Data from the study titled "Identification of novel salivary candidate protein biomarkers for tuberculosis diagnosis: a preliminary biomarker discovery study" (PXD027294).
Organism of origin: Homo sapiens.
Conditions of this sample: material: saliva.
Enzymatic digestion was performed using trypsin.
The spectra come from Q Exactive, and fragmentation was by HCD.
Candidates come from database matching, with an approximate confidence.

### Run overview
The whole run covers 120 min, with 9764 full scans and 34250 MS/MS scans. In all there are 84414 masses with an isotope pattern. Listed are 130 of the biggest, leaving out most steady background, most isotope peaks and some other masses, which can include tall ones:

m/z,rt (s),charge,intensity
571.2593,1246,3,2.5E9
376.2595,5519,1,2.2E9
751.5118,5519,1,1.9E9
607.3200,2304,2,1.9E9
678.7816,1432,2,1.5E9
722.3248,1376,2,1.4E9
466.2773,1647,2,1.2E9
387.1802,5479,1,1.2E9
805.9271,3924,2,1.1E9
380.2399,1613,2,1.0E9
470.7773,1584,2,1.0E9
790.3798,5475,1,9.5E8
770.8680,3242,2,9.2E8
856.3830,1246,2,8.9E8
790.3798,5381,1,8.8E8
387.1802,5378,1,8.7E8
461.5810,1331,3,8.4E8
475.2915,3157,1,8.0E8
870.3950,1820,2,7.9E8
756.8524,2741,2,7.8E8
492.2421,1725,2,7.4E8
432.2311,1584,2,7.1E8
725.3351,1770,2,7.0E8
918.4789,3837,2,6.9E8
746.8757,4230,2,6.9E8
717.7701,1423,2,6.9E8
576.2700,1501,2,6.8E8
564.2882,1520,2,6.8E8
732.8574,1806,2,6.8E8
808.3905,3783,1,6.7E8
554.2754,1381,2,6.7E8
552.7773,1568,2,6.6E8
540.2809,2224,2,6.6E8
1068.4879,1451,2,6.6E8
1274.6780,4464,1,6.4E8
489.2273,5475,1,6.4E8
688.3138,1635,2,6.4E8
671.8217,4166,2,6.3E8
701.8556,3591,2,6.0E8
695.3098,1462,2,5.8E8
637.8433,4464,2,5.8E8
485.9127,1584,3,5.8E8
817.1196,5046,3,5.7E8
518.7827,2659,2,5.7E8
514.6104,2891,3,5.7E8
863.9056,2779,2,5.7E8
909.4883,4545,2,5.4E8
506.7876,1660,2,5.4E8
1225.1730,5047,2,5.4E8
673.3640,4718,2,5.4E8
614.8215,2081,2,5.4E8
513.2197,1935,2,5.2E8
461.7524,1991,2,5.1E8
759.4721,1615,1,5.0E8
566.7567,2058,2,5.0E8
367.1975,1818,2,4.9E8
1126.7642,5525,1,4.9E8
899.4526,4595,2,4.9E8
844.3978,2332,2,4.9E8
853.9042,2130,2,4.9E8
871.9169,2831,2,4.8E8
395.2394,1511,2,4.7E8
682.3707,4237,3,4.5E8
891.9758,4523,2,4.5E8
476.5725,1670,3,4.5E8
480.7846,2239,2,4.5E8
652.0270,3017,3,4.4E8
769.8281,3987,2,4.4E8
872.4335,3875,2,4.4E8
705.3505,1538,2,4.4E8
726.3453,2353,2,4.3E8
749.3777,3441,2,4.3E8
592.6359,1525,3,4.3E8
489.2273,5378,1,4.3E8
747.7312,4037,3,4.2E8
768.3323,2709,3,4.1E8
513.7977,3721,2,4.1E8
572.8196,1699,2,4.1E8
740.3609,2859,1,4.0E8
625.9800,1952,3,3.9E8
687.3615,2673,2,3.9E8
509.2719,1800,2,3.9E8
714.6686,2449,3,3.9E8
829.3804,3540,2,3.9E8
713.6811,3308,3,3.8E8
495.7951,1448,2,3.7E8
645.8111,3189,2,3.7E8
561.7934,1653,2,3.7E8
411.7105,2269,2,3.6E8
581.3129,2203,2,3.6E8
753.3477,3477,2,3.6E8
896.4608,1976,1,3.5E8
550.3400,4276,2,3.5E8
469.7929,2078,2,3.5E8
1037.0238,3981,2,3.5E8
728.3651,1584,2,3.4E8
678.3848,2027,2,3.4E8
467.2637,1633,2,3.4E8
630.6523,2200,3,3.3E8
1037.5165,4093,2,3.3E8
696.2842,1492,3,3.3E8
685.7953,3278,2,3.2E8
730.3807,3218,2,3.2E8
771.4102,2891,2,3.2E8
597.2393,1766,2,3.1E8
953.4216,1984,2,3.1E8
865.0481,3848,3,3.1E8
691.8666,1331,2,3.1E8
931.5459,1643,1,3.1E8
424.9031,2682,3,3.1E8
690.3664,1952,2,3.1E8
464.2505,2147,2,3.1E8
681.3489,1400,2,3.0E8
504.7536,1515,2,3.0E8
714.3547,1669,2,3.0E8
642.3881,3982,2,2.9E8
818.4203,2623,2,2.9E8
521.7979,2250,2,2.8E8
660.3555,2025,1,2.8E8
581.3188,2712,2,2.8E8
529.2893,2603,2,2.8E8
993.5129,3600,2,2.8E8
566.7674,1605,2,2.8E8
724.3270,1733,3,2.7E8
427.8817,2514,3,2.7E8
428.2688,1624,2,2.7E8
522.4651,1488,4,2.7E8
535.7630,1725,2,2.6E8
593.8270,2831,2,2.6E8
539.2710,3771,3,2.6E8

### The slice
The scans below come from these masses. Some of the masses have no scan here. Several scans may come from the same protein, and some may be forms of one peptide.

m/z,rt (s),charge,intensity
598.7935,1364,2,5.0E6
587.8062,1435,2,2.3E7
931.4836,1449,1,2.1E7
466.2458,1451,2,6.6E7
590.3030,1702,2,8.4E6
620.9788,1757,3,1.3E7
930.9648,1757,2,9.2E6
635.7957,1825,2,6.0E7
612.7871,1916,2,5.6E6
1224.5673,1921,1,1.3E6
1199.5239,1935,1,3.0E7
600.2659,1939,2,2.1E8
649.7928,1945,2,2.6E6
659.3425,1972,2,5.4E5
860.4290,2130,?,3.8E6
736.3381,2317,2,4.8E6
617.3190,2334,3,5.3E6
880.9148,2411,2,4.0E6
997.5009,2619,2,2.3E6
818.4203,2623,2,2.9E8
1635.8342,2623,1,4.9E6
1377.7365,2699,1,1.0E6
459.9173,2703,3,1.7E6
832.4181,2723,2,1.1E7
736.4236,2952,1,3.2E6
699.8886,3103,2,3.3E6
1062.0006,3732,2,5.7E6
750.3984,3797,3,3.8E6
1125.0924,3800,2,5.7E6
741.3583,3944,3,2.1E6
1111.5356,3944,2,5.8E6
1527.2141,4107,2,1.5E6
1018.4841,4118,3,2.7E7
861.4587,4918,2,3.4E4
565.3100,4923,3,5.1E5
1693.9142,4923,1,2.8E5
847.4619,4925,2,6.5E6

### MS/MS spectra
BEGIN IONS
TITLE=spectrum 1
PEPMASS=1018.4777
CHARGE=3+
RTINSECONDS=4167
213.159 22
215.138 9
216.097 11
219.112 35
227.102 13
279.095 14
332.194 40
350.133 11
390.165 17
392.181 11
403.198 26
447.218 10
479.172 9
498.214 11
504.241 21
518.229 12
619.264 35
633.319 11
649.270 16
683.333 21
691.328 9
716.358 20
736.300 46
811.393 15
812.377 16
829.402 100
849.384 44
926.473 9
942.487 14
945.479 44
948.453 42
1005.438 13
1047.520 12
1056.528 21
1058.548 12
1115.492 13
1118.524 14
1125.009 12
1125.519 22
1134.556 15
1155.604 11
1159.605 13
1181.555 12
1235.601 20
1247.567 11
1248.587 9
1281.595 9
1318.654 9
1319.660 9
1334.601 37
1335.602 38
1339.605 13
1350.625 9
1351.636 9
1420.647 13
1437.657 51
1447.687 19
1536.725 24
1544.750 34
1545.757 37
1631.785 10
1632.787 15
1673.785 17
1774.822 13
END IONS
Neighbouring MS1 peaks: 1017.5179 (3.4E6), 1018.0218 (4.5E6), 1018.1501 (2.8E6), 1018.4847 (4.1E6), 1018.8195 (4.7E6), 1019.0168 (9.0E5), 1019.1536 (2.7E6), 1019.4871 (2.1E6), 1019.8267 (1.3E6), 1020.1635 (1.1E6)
Likeliest peptide: VLYDAELSQMQTHVSDTSVVLSMDNNR via the M+1 peak - highly likely
Peak annotations:
b2: 213.159
internal-YDA: 350.133
internal-LYD: 392.181
y3: 403.198
internal-YDAE: 479.172
internal-MQTH: 498.214
y4: 518.229
y5: 649.270
b6: 691.328
y6: 736.300
y7: 849.384
y8: 948.453
y9: 1047.520
y20^2: 1125.009
y20^2+i: 1125.519
y10: 1134.556
y21^2: 1181.555
y11: 1235.601
y23^2: 1281.595
y12: 1350.625
y12+i: 1351.636
y25^2: 1420.647
y13: 1437.657
y14: 1536.725
y15: 1673.785
y16: 1774.822

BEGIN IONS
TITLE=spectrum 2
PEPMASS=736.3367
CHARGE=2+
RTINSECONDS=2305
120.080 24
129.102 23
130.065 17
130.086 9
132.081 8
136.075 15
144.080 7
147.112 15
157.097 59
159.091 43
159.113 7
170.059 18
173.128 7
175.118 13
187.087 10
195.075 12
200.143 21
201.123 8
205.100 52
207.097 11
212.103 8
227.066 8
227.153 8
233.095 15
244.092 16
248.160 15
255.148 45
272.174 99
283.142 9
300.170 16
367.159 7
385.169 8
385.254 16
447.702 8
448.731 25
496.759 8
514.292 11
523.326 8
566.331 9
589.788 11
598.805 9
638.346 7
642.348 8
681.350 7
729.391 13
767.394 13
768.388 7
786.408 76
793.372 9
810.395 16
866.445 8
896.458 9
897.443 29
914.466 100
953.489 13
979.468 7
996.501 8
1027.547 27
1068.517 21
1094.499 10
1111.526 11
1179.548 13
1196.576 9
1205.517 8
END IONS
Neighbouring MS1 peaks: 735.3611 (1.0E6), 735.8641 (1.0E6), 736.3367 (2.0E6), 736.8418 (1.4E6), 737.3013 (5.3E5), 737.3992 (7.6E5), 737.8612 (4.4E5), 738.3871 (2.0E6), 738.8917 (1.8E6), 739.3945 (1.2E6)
Likeliest peptide: no confident match

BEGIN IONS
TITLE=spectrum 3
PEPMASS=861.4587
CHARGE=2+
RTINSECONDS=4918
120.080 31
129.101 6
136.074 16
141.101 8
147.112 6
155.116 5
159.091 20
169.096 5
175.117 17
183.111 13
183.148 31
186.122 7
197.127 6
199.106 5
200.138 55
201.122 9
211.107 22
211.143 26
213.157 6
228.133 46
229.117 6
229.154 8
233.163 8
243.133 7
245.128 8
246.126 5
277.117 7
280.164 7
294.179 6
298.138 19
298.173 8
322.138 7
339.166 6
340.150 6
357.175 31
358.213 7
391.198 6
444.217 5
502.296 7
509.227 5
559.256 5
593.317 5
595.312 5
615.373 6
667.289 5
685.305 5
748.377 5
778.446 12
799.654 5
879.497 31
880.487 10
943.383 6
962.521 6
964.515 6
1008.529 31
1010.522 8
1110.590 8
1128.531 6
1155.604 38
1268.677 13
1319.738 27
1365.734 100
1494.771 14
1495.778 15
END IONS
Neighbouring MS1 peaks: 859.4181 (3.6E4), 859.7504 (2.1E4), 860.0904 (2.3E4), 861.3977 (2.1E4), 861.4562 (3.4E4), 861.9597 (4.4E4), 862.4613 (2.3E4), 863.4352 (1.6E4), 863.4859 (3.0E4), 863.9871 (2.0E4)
Likeliest peptide: NLEPLFETYLS(+27.99)VLR - highly likely
Peak annotations:
Imm-F: 120.080
Imm-Y: 136.074
y1: 175.117
internal-PL-CO: 183.148
a2: 200.138
internal-LS(+27.99)-CO: 201.122
b2-NH3: 211.107
internal-PL: 211.143
internal-VL: 213.157
b2: 228.133
internal-LS(+27.99): 229.117
internal-LE: 243.133
internal-FE: 277.117
b3-H2O: 339.166
b3-NH3: 340.150
b3: 357.175
internal-PLF: 358.213
y4: 502.296
y5: 615.373
y6: 778.446
y7: 879.497
y8: 1008.529
y9: 1155.604
y10: 1268.677
y11: 1365.734
y12: 1494.771
y12+i: 1495.778

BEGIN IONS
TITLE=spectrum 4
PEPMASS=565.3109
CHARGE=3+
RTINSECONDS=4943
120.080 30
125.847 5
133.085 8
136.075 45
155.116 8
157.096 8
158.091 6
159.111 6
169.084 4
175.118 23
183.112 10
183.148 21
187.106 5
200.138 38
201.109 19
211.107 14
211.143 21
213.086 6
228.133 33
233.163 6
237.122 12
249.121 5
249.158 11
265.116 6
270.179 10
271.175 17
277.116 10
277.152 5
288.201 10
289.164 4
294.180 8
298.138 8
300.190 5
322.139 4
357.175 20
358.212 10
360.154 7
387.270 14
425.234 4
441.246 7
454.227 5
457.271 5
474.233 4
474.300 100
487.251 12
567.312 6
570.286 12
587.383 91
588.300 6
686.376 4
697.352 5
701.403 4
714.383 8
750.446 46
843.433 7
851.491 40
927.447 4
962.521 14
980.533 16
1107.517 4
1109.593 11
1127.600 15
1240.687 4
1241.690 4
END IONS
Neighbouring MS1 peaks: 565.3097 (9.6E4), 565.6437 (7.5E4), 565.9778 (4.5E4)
Relative to scan 3, the neutral mass is about 27.99 Da lighter. Shared peaks include that scan's b2, b3 and y1. Shifted by that mass: that scan's y4 to 474.300, y5 to 587.383, y6 to 750.446, y7 to 851.491, y8 to 980.533.
Likeliest peptide: NLEPLFETYLSVLR - almost certain
Peak annotations:
Imm-F: 120.080
Imm-Y: 136.075
y1-NH3: 158.091
internal-SV-CO: 159.111
y1: 175.118
internal-PL-CO: 183.148
internal-SV: 187.106
a2: 200.138
b2-NH3: 211.107
internal-PL: 211.143
b2: 228.133
internal-TY-CO: 237.122
internal-FE-CO: 249.121
internal-YL-CO: 249.158
internal-TY: 265.116
y2-NH3: 271.175
internal-FE: 277.116
internal-YL: 277.152
y2: 288.201
internal-LSV: 300.190
b3: 357.175
internal-PLF: 358.212
y3: 387.270
b4: 454.227
y4-NH3: 457.271
y4: 474.300
internal-EPLF: 487.251
b5: 567.312
y5: 587.383
internal-PLFET: 588.300
b6-NH3: 697.352
b6: 714.383
y6: 750.446
y7: 851.491
b8-NH3: 927.447
y8-H2O: 962.521
y8: 980.533
y9-H2O: 1109.593
y9: 1127.600
y10: 1240.687
y10+i: 1241.690

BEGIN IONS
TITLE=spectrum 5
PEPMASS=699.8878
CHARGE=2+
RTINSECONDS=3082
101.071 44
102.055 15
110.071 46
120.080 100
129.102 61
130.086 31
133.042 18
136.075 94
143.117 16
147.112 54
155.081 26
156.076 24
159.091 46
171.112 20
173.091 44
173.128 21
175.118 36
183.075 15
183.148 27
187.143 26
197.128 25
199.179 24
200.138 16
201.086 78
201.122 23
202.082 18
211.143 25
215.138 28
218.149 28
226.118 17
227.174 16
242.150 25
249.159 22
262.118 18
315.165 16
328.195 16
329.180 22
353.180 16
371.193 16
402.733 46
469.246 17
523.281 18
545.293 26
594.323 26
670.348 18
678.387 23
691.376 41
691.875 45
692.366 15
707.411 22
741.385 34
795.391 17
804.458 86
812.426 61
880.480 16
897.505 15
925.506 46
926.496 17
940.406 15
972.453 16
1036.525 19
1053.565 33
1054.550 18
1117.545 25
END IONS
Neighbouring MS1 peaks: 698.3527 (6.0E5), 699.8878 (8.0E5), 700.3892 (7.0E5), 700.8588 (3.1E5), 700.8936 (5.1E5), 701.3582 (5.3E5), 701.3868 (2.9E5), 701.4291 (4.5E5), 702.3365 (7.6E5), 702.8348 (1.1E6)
Likeliest peptide: (+43.01)-RVELEAALQQAK - about even
Peak annotations:
Imm-Q: 101.071
Imm-E: 102.055
y1-H2O: 129.102
y1-NH3: 130.086
y1: 147.112
y2-H2O: 200.138
y2-NH3: 201.122
y2: 218.149
y3-H2O: 328.195
y3-NH3: 329.180
b6^2: 371.193
b5: 670.348
p-NH3^2: 691.376
p-NH3^2+i: 691.875
b6: 741.385
b7-NH3: 795.391
b7: 812.426
a8: 897.505
b8: 925.506
b9: 1053.565

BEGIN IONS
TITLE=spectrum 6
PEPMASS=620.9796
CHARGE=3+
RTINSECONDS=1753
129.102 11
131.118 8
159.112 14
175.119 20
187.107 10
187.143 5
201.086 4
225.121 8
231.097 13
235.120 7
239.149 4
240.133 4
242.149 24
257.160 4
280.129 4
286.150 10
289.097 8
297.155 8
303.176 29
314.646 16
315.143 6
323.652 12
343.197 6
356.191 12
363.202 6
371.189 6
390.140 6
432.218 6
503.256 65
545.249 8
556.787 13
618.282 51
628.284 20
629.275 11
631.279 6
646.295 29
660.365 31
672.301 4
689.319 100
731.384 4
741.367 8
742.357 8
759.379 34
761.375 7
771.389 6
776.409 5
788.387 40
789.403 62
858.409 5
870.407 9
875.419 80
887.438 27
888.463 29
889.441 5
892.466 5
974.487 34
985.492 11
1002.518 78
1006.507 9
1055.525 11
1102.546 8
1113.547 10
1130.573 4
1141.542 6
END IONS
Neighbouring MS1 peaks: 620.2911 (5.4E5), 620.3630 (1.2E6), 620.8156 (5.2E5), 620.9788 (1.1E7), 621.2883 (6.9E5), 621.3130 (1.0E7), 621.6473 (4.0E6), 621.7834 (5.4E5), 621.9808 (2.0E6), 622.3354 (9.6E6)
Likeliest peptide: KQC(+57.02)QTLQVSVADAEQR - almost certain
Peak annotations:
internal-VS-CO: 159.112
y1: 175.119
internal-VS: 187.107
internal-AE: 201.086
b2-H2O: 239.149
b2-NH3: 240.133
internal-LQ: 242.149
b2: 257.160
y2-NH3: 286.150
internal-QC(+57.02): 289.097
y2: 303.176
b5-H2O^2: 314.646
b5^2: 323.652
internal-QTL: 343.197
b6-H2O^2: 371.189
internal-C(+57.02)QT: 390.140
y3: 432.218
y4: 503.256
b4: 545.249
y5: 618.282
b5-H2O: 628.284
b5-NH3: 629.275
b5: 646.295
y6: 689.319
a6: 731.384
b6-H2O: 741.367
b6-NH3: 742.357
b6: 759.379
y7: 788.387
b7-NH3: 870.407
y8: 875.419
b7: 887.438
y9: 974.487
b9-H2O: 1055.525
y10: 1102.546

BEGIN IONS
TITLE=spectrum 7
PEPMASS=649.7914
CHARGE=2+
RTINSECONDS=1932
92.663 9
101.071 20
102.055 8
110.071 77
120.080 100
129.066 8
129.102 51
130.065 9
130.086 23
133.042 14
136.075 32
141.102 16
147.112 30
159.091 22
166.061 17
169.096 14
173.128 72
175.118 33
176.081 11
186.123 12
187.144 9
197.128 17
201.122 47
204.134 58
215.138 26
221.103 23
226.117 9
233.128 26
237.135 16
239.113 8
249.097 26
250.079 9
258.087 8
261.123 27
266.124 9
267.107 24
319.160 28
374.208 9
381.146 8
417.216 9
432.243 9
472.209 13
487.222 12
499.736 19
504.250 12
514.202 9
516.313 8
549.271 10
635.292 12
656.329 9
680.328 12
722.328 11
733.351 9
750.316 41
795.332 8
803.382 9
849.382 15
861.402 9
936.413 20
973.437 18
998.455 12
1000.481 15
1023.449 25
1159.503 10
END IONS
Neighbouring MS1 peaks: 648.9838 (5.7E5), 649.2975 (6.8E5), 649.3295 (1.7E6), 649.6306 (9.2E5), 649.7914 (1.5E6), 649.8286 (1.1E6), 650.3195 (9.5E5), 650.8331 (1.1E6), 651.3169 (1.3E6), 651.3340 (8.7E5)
Likeliest peptide: GAFSSVS(+27.99)MSGGAGR - highly likely
Peak annotations:
a2: 101.071
Imm-F: 120.080
b2: 129.066
y1: 175.118
y5: 417.216
y6-NH3: 487.222
y6: 504.250
b6: 549.271
y7: 635.292
y8: 750.316
b8: 795.332
y9: 849.382
y10: 936.413
y11: 1023.449

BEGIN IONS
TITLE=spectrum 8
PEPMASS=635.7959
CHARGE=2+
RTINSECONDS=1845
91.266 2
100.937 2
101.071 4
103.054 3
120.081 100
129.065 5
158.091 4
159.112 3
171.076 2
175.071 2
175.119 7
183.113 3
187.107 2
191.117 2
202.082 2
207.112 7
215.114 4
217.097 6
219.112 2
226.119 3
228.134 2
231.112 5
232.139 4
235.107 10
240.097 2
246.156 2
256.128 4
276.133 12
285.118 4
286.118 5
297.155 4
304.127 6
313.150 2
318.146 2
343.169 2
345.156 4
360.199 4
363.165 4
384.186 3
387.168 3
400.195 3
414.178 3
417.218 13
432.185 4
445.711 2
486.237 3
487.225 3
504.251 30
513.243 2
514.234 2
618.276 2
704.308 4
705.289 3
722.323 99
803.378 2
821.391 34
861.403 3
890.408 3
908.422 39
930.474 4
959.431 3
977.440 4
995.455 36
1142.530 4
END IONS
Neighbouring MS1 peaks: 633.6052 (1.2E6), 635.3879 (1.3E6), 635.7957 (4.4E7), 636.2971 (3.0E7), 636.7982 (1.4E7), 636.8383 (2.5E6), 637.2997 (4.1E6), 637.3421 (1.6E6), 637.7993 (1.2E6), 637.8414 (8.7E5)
Against scan 7, this peptide measures about 27.99 Da lighter. Shared peaks include scan 7's b2, y1, y5 and y6. Moved by the same mass: scan 7's y8 to 722.323, y9 to 821.391, y10 to 908.422, y11 to 995.455.
Likeliest peptide: GAFSSVSMSGGAGR - almost certain
Peak annotations:
a2: 101.071
Imm-F: 120.081
b2: 129.065
y1-NH3: 158.091
internal-SV-CO: 159.112
internal-SS: 175.071
y1: 175.119
internal-SV: 187.107
internal-AF-CO: 191.117
internal-SGG: 202.082
internal-FS-CO: 207.112
y2-NH3: 215.114
internal-FS-H2O: 217.097
internal-AF: 219.112
y2: 232.139
internal-FS: 235.107
b3: 276.133
y7^2: 318.146
y4-NH3: 343.169
b4-H2O: 345.156
y4: 360.199
b4: 363.165
y5-NH3: 400.195
y5: 417.218
b5-H2O: 432.185
y10-H2O^2: 445.711
y6-H2O: 486.237
y6-NH3: 487.225
y6: 504.251
y8-H2O: 704.308
y8-NH3: 705.289
y8: 722.323
y9-H2O: 803.378
y9: 821.391
y10-H2O: 890.408
y10: 908.422
y11-H2O: 977.440
y11: 995.455
y12: 1142.530

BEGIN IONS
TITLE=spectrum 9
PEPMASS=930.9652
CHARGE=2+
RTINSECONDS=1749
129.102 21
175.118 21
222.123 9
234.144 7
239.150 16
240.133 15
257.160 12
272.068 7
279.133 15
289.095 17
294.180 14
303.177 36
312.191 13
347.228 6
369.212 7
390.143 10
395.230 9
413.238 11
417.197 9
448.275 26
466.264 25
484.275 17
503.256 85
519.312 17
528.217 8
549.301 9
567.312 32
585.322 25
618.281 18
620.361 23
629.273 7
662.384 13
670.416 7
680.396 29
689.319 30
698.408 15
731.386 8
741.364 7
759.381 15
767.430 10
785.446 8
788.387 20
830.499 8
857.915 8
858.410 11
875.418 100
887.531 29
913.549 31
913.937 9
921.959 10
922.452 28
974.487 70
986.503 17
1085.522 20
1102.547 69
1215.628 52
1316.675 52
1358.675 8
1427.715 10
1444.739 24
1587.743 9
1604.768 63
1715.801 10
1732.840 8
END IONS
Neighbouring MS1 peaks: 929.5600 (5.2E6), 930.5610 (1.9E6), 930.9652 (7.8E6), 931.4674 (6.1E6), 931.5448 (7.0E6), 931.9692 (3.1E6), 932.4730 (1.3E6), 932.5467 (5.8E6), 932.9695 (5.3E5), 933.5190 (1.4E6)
Same neutral mass as scan 6, in a different charge state and at about the same time. Shared peaks include scan 6's y2, y4, y5, y6, y7, y8, y9 and y10.
Likeliest peptide: KQC(+57.02)QTLQVSVADAEQR - almost certain
Peak annotations:
y1: 175.118
b2-H2O: 239.150
b2-NH3: 240.133
b2: 257.160
internal-QC(+57.02): 289.095
y2: 303.177
internal-C(+57.02)QT: 390.143
y4: 503.256
b4-NH3: 528.217
y5: 618.281
b5-NH3: 629.273
y6: 689.319
a6: 731.386
b6-H2O: 741.364
b6: 759.381
y7: 788.387
y15-H2O^2: 857.915
y15-H2O^2+i: 858.410
y8: 875.418
p-H2O^2: 921.959
p-NH3^2: 922.452
y9: 974.487
b8: 986.503
y10-NH3: 1085.522
y10: 1102.547
y11: 1215.628
y12: 1316.675
b12: 1358.675
y13-NH3: 1427.715
y13: 1444.739
y14-NH3: 1587.743
y14: 1604.768
y15-NH3: 1715.801

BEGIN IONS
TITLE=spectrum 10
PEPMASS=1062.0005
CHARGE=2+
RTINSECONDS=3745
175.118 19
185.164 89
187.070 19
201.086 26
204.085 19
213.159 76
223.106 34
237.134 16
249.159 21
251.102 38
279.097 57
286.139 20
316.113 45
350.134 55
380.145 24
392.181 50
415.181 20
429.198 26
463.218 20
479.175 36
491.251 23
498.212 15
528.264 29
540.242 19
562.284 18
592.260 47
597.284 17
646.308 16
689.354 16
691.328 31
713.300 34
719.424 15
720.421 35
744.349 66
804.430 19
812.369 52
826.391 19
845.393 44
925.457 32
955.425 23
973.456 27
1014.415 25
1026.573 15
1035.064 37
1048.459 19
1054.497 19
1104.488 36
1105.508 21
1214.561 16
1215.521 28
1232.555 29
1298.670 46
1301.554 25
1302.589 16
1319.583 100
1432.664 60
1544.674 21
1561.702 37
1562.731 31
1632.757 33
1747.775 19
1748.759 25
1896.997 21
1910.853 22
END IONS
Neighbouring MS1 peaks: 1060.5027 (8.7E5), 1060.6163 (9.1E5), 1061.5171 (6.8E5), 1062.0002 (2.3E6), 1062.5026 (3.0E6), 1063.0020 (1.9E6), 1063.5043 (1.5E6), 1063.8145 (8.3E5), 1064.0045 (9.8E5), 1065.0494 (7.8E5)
Likeliest peptide: VLYDAELSQMQTHVSDTSV - almost certain
Peak annotations:
a2: 185.164
internal-DA: 187.070
internal-AE: 201.086
b2: 213.159
internal-HV: 237.134
internal-YD-CO: 251.102
internal-YD: 279.097
internal-DAE: 316.113
internal-YDA: 350.134
internal-LYD: 392.181
internal-DAEL: 429.198
internal-LYDA: 463.218
internal-YDAE: 479.175
b4: 491.251
internal-MQTH: 498.212
b5: 562.284
b6: 691.328
y7: 744.349
y8: 845.393
y9: 973.456
y10: 1104.488
y11-NH3: 1215.521
y11: 1232.555
y12: 1319.583
y13: 1432.664
y14-NH3: 1544.674
y14: 1561.702
y15: 1632.757
y16: 1747.775
y17: 1910.853

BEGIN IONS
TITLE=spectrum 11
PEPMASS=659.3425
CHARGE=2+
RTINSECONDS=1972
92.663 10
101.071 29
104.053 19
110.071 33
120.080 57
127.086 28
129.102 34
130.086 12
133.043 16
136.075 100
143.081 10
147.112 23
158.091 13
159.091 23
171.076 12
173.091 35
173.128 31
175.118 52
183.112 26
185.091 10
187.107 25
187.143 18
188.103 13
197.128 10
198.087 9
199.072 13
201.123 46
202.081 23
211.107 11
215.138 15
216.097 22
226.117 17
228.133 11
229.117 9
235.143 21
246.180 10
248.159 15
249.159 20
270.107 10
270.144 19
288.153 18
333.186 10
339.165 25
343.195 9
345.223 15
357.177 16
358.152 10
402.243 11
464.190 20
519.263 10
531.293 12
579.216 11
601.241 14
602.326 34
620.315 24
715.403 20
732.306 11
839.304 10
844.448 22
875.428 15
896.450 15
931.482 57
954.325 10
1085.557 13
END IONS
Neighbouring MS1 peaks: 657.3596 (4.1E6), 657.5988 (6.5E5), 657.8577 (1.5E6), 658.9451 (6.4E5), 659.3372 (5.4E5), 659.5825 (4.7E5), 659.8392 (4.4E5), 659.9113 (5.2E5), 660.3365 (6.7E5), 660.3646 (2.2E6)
Likeliest peptide: NTK(+43.01)SEIAELNR - highly likely
Peak annotations:
y1-NH3: 158.091
y1: 175.118
a2: 188.103
b2-H2O: 198.087
b2-NH3: 199.072
b2: 216.097
internal-ELN-H2O: 339.165
internal-ELN: 357.177
y3: 402.243
y4: 531.293
y5: 602.326
y6: 715.403
y7: 844.448
y8: 931.482
y9-NH3: 1085.557

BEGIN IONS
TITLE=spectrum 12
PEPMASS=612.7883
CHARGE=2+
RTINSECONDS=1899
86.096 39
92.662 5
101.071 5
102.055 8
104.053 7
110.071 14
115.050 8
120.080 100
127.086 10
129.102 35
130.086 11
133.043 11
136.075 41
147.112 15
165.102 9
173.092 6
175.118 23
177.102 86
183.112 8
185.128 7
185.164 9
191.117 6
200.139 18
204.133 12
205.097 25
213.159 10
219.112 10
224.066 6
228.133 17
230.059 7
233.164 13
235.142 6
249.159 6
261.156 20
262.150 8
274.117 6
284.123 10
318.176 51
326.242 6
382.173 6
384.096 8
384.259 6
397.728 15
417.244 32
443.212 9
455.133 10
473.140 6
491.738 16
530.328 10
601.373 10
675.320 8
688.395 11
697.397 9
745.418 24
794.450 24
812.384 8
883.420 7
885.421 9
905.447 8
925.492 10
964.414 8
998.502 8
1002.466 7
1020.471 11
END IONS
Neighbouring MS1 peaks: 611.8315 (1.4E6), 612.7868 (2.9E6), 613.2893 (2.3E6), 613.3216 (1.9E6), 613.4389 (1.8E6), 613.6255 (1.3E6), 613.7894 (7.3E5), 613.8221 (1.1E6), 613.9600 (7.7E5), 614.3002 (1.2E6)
Likeliest peptide: GFS(+27.99)C(+57.02)GSAIVGGGK - highly likely
Peak annotations:
Imm-L/I: 86.096
internal-GG: 115.050
Imm-F: 120.080
y1-H2O: 129.102
y1-NH3: 130.086
Imm-C(cam): 133.043
y1: 147.112
a2: 177.102
internal-AI: 185.128
internal-IV-CO: 185.164
y2: 204.133
b2: 205.097
internal-IV: 213.159
y3: 261.156
y4: 318.176
y5: 417.244
y6: 530.328
y8: 688.395
y9: 745.418
y10: 905.447
b10: 964.414
y11-H2O: 1002.466
y11: 1020.471

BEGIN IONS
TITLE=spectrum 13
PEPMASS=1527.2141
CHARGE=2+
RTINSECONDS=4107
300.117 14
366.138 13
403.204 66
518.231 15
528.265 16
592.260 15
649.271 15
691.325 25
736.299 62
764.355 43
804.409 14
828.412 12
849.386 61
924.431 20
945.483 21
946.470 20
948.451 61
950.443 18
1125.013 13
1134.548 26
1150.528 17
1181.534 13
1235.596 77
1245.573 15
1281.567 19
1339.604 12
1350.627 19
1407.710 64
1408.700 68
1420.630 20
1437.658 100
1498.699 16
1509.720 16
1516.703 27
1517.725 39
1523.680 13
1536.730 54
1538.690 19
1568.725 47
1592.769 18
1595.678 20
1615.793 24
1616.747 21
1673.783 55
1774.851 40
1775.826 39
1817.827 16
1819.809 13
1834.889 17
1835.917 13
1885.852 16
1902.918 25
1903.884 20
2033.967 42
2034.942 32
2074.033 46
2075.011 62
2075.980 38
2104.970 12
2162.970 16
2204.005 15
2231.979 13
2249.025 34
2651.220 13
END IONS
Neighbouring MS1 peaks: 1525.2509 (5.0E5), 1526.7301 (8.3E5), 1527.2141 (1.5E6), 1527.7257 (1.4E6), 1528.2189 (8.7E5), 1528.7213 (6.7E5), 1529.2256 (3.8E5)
Likeliest peptide: VLYDAELSQMQTHVSDTSVVLSMDNNR via the M+1 peak - highly likely
Peak annotations:
y3: 403.204
y4: 518.231
y5: 649.271
b6: 691.325
y6: 736.299
b7: 804.409
y7: 849.386
y8: 948.451
y20^2: 1125.013
y10: 1134.548
b10: 1150.528
y11: 1235.596
y12: 1350.627
y25^2: 1420.630
y13: 1437.658
b13-H2O: 1498.699
b13: 1516.703
p-H2O^2: 1517.725
y14: 1536.730
b14: 1615.793
y15: 1673.783
y16: 1774.851
b16: 1817.827
y17-NH3: 1885.852
y17: 1902.918
b19: 2104.970
y20-NH3: 2231.979
y20: 2249.025

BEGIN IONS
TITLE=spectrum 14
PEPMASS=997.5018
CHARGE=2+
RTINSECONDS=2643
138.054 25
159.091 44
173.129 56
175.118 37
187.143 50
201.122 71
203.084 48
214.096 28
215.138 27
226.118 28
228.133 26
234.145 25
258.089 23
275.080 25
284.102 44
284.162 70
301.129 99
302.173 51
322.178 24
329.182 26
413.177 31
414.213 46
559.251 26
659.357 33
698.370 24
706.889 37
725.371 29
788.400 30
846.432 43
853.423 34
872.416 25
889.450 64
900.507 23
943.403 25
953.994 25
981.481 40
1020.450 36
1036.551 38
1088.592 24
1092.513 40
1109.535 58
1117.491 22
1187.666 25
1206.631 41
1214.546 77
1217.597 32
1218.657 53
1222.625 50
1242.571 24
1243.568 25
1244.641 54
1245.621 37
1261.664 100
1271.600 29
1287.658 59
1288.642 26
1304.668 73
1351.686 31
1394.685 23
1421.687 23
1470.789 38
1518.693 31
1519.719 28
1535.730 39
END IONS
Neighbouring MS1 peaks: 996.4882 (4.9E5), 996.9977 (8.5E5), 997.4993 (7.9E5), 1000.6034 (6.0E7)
Likeliest peptide: ETKWNLLQQQTTTTSSK - more likely than not
Peak annotations:
Imm-W: 159.091
y2: 234.145
y12-H2O^2: 659.357
y7: 725.371
y8: 853.423
y9: 981.481
y10-NH3: 1092.513
y10: 1109.535
y11: 1222.625

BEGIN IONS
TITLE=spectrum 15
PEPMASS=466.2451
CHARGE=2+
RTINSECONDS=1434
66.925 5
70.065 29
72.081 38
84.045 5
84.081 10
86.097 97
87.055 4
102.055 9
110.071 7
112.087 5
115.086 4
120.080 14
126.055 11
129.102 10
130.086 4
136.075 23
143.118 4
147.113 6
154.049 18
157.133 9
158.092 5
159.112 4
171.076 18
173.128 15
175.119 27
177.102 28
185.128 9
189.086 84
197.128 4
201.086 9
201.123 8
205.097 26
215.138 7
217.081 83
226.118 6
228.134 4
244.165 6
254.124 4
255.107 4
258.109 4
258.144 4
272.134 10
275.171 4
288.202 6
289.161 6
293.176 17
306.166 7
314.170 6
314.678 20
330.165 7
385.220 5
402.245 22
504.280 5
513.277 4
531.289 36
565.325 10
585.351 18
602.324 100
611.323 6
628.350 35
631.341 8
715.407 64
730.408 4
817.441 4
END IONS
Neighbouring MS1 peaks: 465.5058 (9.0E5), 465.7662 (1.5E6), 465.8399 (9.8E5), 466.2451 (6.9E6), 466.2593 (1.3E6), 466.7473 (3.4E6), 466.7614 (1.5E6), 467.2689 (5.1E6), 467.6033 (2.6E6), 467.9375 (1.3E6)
Against scan 11, this peptide measures about 386.19 Da lighter. Recurring here: scan 11's y1, y3, y4, y5 and y6.
Likeliest peptide: SEIAELNR - almost certain
Peak annotations:
Imm-E-H2O: 84.045
Imm-L/I: 86.097
Imm-N: 87.055
Imm-E: 102.055
Imm-R-NH3: 112.087
internal-IA-CO: 157.133
y1-NH3: 158.092
y1: 175.119
internal-IA: 185.128
a2: 189.086
internal-AE: 201.086
b2: 217.081
internal-LN: 228.134
y2-NH3: 272.134
y2: 289.161
internal-EIA: 314.170
b3: 330.165
y3-NH3: 385.220
y3: 402.245
y4-H2O: 513.277
y4: 531.289
y5: 602.324
y6: 715.407

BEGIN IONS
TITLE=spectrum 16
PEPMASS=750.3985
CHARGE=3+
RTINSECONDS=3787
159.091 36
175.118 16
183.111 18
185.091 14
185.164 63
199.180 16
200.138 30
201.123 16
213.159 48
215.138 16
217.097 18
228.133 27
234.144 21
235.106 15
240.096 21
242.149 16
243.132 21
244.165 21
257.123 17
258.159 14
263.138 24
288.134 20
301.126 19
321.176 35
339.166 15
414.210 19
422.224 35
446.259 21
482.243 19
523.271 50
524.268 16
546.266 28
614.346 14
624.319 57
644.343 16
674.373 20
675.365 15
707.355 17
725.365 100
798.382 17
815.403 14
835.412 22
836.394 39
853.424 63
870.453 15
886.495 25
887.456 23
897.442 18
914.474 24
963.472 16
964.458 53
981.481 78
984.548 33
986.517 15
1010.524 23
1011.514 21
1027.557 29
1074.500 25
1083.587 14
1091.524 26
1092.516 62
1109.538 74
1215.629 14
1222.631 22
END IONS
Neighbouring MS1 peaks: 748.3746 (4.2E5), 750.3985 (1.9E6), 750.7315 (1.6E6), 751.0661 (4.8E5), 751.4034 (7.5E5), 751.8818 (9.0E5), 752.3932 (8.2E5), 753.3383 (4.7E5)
Likeliest peptide: VLETK(+43.01)WNLLQQQTTTTSSK - highly likely
Peak annotations:
Imm-W: 159.091
a2: 185.164
internal-NL-CO: 200.138
b2: 213.159
internal-LE-CO: 215.138
internal-NL: 228.133
y2: 234.144
internal-LQ: 242.149
internal-LE: 243.132
internal-QQ: 257.123
internal-WN: 301.126
y3: 321.176
internal-WNL: 414.210
y4: 422.224
y9-H2O^2: 482.243
y5: 523.271
y10-H2O^2: 546.266
b5: 614.346
y6: 624.319
y7-H2O: 707.355
y7: 725.365
y8-H2O: 835.412
y8-NH3: 836.394
y8: 853.424
b7-NH3: 897.442
b7: 914.474
y9-H2O: 963.472
y9-NH3: 964.458
y9: 981.481
b8-NH3: 1010.524
b8: 1027.557
y10-H2O: 1091.524
y10-NH3: 1092.516
y10: 1109.538
y11: 1222.631

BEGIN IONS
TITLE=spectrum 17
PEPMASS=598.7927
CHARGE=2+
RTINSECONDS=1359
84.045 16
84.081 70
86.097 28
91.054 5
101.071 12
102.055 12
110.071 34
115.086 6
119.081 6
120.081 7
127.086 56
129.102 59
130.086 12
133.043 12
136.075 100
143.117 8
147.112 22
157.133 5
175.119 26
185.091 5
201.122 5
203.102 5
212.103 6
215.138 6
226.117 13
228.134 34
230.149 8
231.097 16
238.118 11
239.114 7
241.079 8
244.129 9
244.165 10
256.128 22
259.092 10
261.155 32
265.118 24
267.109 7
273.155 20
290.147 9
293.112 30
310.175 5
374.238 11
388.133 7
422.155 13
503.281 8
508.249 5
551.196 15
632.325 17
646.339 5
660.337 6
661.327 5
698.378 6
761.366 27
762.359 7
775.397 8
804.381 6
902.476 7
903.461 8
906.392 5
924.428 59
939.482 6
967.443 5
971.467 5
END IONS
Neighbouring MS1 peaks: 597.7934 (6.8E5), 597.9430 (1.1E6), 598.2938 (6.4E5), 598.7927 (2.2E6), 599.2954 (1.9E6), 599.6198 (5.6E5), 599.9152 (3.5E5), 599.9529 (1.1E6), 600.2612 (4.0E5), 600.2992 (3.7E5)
Likeliest peptide: TK(+43.01)YEEEINK - highly likely
Peak annotations:
Imm-E-H2O: 84.045
Imm-K-NH3: 84.081
Imm-L/I: 86.097
Imm-E: 102.055
y1-H2O: 129.102
y1-NH3: 130.086
Imm-Y: 136.075
y1: 147.112
y2-NH3: 244.129
b2-NH3: 256.128
y2: 261.155
b2: 273.155
y3: 374.238
internal-EEE: 388.133
internal-YEE: 422.155
y4: 503.281
internal-YEEE: 551.196
y5: 632.325
y6: 761.366
y7: 924.428

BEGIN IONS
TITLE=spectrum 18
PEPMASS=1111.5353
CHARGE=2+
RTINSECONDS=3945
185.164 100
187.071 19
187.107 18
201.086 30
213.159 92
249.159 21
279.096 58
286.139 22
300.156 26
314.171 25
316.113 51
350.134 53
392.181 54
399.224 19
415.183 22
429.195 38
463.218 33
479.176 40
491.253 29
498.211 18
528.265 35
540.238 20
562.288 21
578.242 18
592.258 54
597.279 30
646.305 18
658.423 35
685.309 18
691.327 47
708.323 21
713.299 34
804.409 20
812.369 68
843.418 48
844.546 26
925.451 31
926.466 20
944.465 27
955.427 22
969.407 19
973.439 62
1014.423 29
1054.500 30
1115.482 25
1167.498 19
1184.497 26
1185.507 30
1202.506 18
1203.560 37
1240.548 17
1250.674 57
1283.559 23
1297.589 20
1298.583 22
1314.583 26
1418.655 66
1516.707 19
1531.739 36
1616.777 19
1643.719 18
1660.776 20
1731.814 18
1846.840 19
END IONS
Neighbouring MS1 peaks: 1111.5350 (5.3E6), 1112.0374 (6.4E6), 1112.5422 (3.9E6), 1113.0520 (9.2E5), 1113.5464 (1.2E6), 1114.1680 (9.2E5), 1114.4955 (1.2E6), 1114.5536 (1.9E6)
Against scan 10, the neutral mass is about 99.07 Da heavier. Shared peaks include that scan's b2, b4, b5 and b6. Shifted by that mass: scan 10's y7 to 843.418 (y8 here), y8 to 944.465 (y9 here), y10 to 1203.560 (y11 here), y12 to 1418.655 (y13 here), y13 to 1531.739 (y14 here).
Likeliest peptide: VLYDAELSQMQTHVSDTSVV - almost certain
Peak annotations:
a2: 185.164
b2: 213.159
internal-AEL: 314.171
internal-DAE: 316.113
internal-YDA: 350.134
internal-LYD: 392.181
internal-DAEL: 429.195
internal-LYDA: 463.218
internal-YDAE: 479.176
b4: 491.253
internal-MQTH: 498.211
b5: 562.288
b6: 691.327
b7: 804.409
y8: 843.418
y9: 944.465
y11: 1203.560
y12-NH3: 1314.583
y13: 1418.655
b13: 1516.707
y14: 1531.739
y15: 1660.776
y16: 1731.814
y17: 1846.840

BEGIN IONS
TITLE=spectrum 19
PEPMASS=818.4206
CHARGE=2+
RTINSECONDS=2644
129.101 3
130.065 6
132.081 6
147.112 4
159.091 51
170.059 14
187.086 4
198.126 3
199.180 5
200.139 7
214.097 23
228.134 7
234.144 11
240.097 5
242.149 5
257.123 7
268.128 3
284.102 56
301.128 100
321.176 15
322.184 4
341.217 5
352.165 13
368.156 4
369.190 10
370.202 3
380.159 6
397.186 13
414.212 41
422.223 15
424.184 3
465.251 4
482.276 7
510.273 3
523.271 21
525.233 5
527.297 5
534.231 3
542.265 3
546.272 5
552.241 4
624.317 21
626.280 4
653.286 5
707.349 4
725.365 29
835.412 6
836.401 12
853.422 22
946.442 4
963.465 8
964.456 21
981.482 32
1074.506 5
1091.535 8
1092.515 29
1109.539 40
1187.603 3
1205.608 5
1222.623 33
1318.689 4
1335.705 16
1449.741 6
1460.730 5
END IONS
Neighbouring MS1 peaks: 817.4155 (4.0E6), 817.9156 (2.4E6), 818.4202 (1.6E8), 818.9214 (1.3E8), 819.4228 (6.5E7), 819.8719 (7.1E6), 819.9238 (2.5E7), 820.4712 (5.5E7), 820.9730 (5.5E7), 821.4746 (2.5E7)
Relative to scan 16, this peptide measures about 613.35 Da lighter. Recurring here: that scan's y4, y5, y6, y7, y8, y9, y10 and y11. Moved by the same mass: that scan's b7 to 301.128 (b2 here), b8 to 414.212 (b3 here).
Likeliest peptide: WNLLQQQTTTTSSK - almost certain
Peak annotations:
y1-H2O: 129.101
y1: 147.112
Imm-W: 159.091
internal-NL-CO: 200.139
internal-NL: 228.134
y2: 234.144
internal-LQ: 242.149
internal-QQ: 257.123
b2-NH3: 284.102
b2: 301.128
y3: 321.176
internal-NLL: 341.217
b3-NH3: 397.186
b3: 414.212
y4: 422.223
b4-NH3: 510.273
y5: 523.271
b4: 527.297
y10-H2O^2: 546.272
y6: 624.317
y7-H2O: 707.349
y7: 725.365
y8-H2O: 835.412
y8-NH3: 836.401
y8: 853.422
y9-H2O: 963.465
y9-NH3: 964.456
y9: 981.482
y10-H2O: 1091.535
y10-NH3: 1092.515
y10: 1109.539
y11: 1222.623
y12-NH3: 1318.689
y12: 1335.705
y13: 1449.741

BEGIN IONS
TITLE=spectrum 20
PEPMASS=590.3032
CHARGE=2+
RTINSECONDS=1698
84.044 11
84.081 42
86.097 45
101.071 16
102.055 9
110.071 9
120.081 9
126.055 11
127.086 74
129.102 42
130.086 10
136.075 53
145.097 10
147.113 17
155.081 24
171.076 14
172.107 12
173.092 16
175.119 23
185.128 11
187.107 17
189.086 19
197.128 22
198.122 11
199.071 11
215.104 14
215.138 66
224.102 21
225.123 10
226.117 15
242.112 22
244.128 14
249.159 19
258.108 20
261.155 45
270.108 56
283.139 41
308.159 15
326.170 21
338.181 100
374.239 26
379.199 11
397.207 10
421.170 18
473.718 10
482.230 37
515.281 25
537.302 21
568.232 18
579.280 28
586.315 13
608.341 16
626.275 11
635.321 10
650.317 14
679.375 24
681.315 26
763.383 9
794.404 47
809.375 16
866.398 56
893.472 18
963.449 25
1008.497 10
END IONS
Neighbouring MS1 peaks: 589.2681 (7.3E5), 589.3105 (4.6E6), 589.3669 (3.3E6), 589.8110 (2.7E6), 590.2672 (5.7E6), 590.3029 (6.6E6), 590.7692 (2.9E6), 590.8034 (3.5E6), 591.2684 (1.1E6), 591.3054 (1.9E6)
Likeliest peptide: K(+43.01)DVDAAYLNK - more likely than not; else (+43.01)-KDVDAAYLNK - less likely
Peak annotations under the best match:
Imm-K-NH3: 84.081
Imm-L/I: 86.097
y1-H2O: 129.102
y1-NH3: 130.086
Imm-Y: 136.075
y1: 147.113
y2-NH3: 244.128
internal-DAA: 258.108
y2: 261.155
b2-NH3: 270.108
y3: 374.239
internal-DAAY: 421.170
y4: 537.302
y5: 608.341
b6-NH3: 626.275
y6: 679.375
y7: 794.404
y8: 893.472
y9: 1008.497

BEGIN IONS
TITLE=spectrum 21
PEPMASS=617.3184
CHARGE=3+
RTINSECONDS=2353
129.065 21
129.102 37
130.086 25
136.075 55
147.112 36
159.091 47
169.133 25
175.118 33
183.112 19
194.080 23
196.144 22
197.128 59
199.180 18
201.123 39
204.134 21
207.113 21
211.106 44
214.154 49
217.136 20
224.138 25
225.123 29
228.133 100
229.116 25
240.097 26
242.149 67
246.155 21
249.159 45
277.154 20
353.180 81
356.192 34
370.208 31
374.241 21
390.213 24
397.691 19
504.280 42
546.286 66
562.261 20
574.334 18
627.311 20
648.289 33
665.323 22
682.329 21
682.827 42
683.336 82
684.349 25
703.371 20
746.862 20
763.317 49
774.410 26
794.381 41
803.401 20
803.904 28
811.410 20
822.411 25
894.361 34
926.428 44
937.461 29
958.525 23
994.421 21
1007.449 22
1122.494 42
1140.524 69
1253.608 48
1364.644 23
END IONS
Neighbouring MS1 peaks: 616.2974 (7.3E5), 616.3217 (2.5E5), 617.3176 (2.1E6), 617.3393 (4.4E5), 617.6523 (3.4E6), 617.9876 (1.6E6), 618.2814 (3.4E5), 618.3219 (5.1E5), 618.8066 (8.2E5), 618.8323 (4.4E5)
Likeliest peptide: VQQLQIS(+27.99)VDQHGDNLK - highly likely
Peak annotations:
y1-H2O: 129.102
y1-NH3: 130.086
y1: 147.112
b2-NH3: 211.106
b2: 228.133
b3: 356.192
internal-QQL: 370.208
y3: 374.241
y7-NH3^2: 397.691
y5: 546.286
y11^2: 627.311
y12-H2O^2: 682.329
y12-NH3^2: 682.827
y7-NH3: 794.381
y14-NH3^2: 803.401
y14-NH3^2+i: 803.904
y7: 811.410
y8: 926.428
y10: 1140.524
y11: 1253.608
y12-NH3: 1364.644

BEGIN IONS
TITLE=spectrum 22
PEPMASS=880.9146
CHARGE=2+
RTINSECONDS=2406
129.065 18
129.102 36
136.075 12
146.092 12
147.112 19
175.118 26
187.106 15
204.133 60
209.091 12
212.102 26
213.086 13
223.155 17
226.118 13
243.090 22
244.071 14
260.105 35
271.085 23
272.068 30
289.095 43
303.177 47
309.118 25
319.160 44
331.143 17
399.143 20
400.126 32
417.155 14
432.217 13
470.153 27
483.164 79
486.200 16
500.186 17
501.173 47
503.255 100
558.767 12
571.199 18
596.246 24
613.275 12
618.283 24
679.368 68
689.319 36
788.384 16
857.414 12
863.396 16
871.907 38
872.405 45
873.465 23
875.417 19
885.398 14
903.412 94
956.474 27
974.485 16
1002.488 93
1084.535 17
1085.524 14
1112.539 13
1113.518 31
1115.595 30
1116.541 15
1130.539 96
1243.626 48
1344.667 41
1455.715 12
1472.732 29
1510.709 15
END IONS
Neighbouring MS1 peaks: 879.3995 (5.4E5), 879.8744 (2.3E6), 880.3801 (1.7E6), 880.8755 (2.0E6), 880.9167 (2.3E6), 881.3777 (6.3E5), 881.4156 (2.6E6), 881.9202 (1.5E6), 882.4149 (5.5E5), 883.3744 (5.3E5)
Compared with scan 9, this peptide measures about 100.10 Da lighter. Recurring here: that scan's y1, y2, y4, y5, y6 and y7.
Likeliest peptide: QC(+57.02)QTLQVS(+27.99)VADAEQR - highly likely
Peak annotations:
y1: 175.118
b2-H2O: 271.085
b2-NH3: 272.068
b2: 289.095
y2: 303.177
b3-H2O: 399.143
b3-NH3: 400.126
b3: 417.155
y3: 432.217
b4-H2O: 500.186
b4-NH3: 501.173
y4: 503.255
b5-H2O: 613.275
y5: 618.283
y6: 689.319
y7: 788.384
p-H2O^2: 871.907
p-NH3^2: 872.405
y8-H2O: 885.398
y8: 903.412
y9: 1002.488
y10-H2O: 1112.539
y10-NH3: 1113.518
y10: 1130.539
y11: 1243.626
y12: 1344.667
y13-NH3: 1455.715
y13: 1472.732

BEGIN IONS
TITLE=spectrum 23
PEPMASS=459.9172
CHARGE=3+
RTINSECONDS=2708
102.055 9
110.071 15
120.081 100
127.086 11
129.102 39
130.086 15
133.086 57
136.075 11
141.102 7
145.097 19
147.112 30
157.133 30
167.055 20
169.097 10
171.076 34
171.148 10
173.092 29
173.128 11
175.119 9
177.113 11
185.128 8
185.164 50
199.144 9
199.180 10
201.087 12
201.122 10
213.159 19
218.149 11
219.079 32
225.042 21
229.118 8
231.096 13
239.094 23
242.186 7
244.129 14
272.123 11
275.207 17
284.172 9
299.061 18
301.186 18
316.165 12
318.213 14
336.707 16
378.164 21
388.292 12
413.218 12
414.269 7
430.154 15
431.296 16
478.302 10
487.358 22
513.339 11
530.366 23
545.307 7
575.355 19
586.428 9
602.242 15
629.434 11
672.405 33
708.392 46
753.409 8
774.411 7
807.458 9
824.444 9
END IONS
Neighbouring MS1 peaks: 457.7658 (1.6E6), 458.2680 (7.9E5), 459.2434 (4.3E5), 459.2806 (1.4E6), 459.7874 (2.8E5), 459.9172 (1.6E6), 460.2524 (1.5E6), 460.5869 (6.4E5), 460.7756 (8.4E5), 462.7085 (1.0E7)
Likeliest peptide: TAAENDFVVLK(+43.01)K - highly likely
Peak annotations:
Imm-E: 102.055
Imm-F: 120.081
y1-H2O: 129.102
y1-NH3: 130.086
a2: 145.097
y1: 147.112
b2: 173.092
b3: 244.129
internal-AAE: 272.123
y2-NH3: 301.186
y2: 318.213
y3-NH3: 414.269
internal-AEND: 430.154
y3: 431.296
y4-NH3: 513.339
y4: 530.366
b6: 602.242
y5: 629.434

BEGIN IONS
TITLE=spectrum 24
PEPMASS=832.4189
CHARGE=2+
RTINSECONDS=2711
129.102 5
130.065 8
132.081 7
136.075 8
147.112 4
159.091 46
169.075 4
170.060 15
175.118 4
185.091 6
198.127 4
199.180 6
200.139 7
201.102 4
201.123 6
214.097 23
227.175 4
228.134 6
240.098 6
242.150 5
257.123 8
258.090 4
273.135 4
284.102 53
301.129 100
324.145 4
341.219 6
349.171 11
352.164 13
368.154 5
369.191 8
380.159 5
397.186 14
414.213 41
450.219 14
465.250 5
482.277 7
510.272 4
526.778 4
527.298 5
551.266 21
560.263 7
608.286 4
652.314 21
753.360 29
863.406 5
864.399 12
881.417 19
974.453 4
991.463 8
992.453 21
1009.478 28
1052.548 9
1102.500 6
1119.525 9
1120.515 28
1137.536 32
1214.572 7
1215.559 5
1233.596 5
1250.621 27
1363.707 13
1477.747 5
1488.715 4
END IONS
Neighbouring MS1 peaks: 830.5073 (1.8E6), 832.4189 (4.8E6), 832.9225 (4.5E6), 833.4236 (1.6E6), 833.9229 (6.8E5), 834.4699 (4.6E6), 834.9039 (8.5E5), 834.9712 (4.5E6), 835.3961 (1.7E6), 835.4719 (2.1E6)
Likeliest peptide: WNLLQQQTTTTSS(+27.99)K - about even; else WNLLQQQTTTTS(+27.99)SK - about even
Peak annotations under the best match:
y1-H2O: 129.102
y1: 147.112
Imm-W: 159.091
internal-LL-CO: 199.180
internal-NL-CO: 200.139
internal-LL: 227.175
internal-NL: 228.134
internal-LQ: 242.150
internal-QQ: 257.123
a2: 273.135
b2-NH3: 284.102
b2: 301.129
internal-NLL: 341.219
y3: 349.171
b3-NH3: 397.186
b3: 414.213
y4: 450.219
b4-NH3: 510.272
b4: 527.298
y5: 551.266
y10-H2O^2: 560.263
y6: 652.314
y7: 753.360
y8-H2O: 863.406
y8-NH3: 864.399
y8: 881.417
y9-H2O: 991.463
y9-NH3: 992.453
y9: 1009.478
y10-H2O: 1119.525
y10-NH3: 1120.515
y10: 1137.536
y11-NH3: 1233.596
y11: 1250.621
y12: 1363.707
y13: 1477.747

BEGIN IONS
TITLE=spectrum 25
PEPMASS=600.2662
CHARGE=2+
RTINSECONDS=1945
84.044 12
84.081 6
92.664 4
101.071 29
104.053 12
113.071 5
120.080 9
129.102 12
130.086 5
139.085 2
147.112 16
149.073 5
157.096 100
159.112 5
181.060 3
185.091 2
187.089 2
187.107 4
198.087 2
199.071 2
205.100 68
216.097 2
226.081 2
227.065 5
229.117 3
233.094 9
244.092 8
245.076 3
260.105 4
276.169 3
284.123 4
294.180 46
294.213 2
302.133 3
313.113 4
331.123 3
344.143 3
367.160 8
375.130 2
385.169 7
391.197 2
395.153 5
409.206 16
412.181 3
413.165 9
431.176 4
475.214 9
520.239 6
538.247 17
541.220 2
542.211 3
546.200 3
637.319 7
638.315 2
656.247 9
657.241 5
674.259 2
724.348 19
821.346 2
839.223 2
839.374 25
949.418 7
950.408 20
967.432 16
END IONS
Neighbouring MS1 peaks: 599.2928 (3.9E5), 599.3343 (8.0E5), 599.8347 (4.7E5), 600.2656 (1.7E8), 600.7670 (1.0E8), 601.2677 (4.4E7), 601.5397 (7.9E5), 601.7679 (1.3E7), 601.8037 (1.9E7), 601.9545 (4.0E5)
Likeliest peptide: TMQDSVEDFK - almost certain
Peak annotations:
Imm-E-H2O: 84.044
Imm-K-NH3: 84.081
Imm-Q: 101.071
Imm-M: 104.053
Imm-F: 120.080
y1-H2O: 129.102
y1-NH3: 130.086
y1: 147.112
internal-SV-CO: 159.112
internal-SV: 187.107
a2: 205.100
internal-QD-CO: 216.097
internal-ED-H2O: 227.065
internal-VE: 229.117
b2: 233.094
internal-QD: 244.092
internal-ED: 245.076
internal-MQ: 260.105
y2-H2O: 276.169
internal-DSV-H2O: 284.123
y2: 294.180
internal-DSV: 302.133
internal-QDS-H2O: 313.113
internal-QDS: 331.123
internal-VED: 344.143
internal-MQD: 375.130
y3-H2O: 391.197
y3: 409.206
internal-DSVE: 431.176
y8-H2O^2: 475.214
y4-H2O: 520.239
y4: 538.247
y5: 637.319
y6: 724.348
y7: 839.374
y8-H2O: 949.418
y8-NH3: 950.408
y8: 967.432

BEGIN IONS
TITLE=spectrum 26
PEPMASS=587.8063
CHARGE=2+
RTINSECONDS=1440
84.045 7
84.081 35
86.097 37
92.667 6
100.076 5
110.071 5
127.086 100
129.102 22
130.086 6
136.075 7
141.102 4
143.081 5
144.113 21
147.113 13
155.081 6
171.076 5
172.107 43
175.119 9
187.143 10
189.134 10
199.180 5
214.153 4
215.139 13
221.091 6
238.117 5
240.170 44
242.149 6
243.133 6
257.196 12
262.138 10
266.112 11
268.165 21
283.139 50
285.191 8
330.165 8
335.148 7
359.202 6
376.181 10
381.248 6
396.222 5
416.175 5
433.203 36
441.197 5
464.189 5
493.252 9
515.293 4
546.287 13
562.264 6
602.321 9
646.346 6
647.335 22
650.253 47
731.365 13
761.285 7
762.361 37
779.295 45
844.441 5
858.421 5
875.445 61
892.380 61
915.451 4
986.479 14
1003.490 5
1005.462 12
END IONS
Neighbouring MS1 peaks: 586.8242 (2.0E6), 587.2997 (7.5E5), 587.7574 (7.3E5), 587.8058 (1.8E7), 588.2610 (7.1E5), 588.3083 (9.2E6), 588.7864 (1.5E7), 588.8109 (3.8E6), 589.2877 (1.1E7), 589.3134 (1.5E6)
Likeliest peptide: (+43.01)-KQLDTLGNDK - more likely than not; else K(+43.01)QLDTLGNDK - less likely
Peak annotations under the best match:
Imm-Q-NH3: 84.045
Imm-K-NH3: 84.081
Imm-L/I: 86.097
y1-H2O: 129.102
y1-NH3: 130.086
a1: 144.113
y1: 147.113
b1: 172.107
y2: 262.138
b2-NH3: 283.139
internal-LDT: 330.165
y3: 376.181
b3-NH3: 396.222
y4-NH3: 416.175
y4: 433.203
y9-H2O^2: 493.252
y5: 546.287
y6: 647.335
y7: 762.361
y8-NH3: 858.421
y8: 875.445
y9-NH3: 986.479

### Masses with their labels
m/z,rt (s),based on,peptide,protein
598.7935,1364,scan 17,TK(+43.01)YEEEINK,"KRT4 (or a close relative), a contaminant"
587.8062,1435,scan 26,(+43.01)-KQLDTLGNDK (site uncertain),"KRT4 (or a close relative), a contaminant"
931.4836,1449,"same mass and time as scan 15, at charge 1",SEIAELNR,"KRT4 (or a close relative), a contaminant"
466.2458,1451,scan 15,SEIAELNR,"KRT4 (or a close relative), a contaminant"
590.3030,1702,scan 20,K(+43.01)DVDAAYLNK (site uncertain),"KRT4 (or a close relative), a contaminant"
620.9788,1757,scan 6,KQC(+57.02)QTLQVSVADAEQR,"KRT4 (or a close relative), a contaminant"
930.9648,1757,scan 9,KQC(+57.02)QTLQVSVADAEQR,"KRT4 (or a close relative), a contaminant"
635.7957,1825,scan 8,GAFSSVSMSGGAGR,"KRT4 (or a close relative), a contaminant"
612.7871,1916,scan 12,GFS(+27.99)C(+57.02)GSAIVGGGK,"KRT4 (or a close relative), a contaminant"
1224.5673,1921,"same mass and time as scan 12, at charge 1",GFS(+27.99)C(+57.02)GSAIVGGGK,"KRT4 (or a close relative), a contaminant"
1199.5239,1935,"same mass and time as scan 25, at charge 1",TMQDSVEDFK,"KRT4 (or a close relative), a contaminant"
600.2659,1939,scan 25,TMQDSVEDFK,"KRT4 (or a close relative), a contaminant"
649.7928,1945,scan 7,GAFSSVS(+27.99)MSGGAGR,"KRT4 (or a close relative), a contaminant"
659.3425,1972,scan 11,NTK(+43.01)SEIAELNR,"KRT4 (or a close relative), a contaminant"
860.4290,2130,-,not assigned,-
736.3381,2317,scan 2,not assigned,-
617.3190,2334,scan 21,VQQLQIS(+27.99)VDQHGDNLK,"KRT4 (or a close relative), a contaminant"
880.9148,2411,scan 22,QC(+57.02)QTLQVS(+27.99)VADAEQR,"KRT4 (or a close relative), a contaminant"
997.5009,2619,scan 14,ETKWNLLQQQTTTTSSK (uncertain),"KRT4 (or a close relative), a contaminant, if the peptide is right"
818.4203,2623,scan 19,WNLLQQQTTTTSSK,"KRT4 (or a close relative), a contaminant"
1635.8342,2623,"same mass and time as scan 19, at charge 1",WNLLQQQTTTTSSK,"KRT4 (or a close relative), a contaminant"
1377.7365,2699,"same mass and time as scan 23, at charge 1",TAAENDFVVLK(+43.01)K,"KRT4 (or a close relative), a contaminant"
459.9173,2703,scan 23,TAAENDFVVLK(+43.01)K,"KRT4 (or a close relative), a contaminant"
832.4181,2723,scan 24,WNLLQQQTTTTSS(+27.99)K (site uncertain),"KRT4 (or a close relative), a contaminant"
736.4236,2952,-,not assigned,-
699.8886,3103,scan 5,(+43.01)-RVELEAALQQAK (only a guess),"KRT4 (or a close relative), a contaminant, if the peptide is right"
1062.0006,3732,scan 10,VLYDAELSQMQTHVSDTSV,"KRT4 (or a close relative), a contaminant"
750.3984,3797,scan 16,VLETK(+43.01)WNLLQQQTTTTSSK,"KRT4 (or a close relative), a contaminant"
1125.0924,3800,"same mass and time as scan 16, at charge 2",VLETK(+43.01)WNLLQQQTTTTSSK,"KRT4 (or a close relative), a contaminant"
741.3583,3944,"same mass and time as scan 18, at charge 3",VLYDAELSQMQTHVSDTSVV,"KRT4 (or a close relative), a contaminant"
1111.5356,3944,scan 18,VLYDAELSQMQTHVSDTSVV,"KRT4 (or a close relative), a contaminant"
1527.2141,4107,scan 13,VLYDAELSQMQTHVSDTSVVLSMDNNR via the M+1 peak,"KRT4 (or a close relative), a contaminant"
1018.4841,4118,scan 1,VLYDAELSQMQTHVSDTSVVLSMDNNR via the M+1 peak,"KRT4 (or a close relative), a contaminant"
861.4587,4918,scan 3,NLEPLFETYLS(+27.99)VLR,"KRT4 (or a close relative), a contaminant"
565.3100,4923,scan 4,NLEPLFETYLSVLR,"KRT4 (or a close relative), a contaminant"
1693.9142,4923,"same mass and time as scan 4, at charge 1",NLEPLFETYLSVLR,"KRT4 (or a close relative), a contaminant"
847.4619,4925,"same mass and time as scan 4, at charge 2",NLEPLFETYLSVLR,"KRT4 (or a close relative), a contaminant"

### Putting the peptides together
- Scans 1, 3, 4, 6, 7, 8, 9, 10, 11, 12, 13, 15, 16, 17, 18, 19, 20, 21, 22, 23, 24, 25 and 26: 18 peptides of Keratin, type II cytoskeletal 4 (KRT4, P19013), a common contaminant. These scans cover residues 14-26, 28-41, 164-206, 215-233, 235-255, 274-300, 334-360 and 374-389 of its 520 residues. Scans 5 and 14 may belong here too.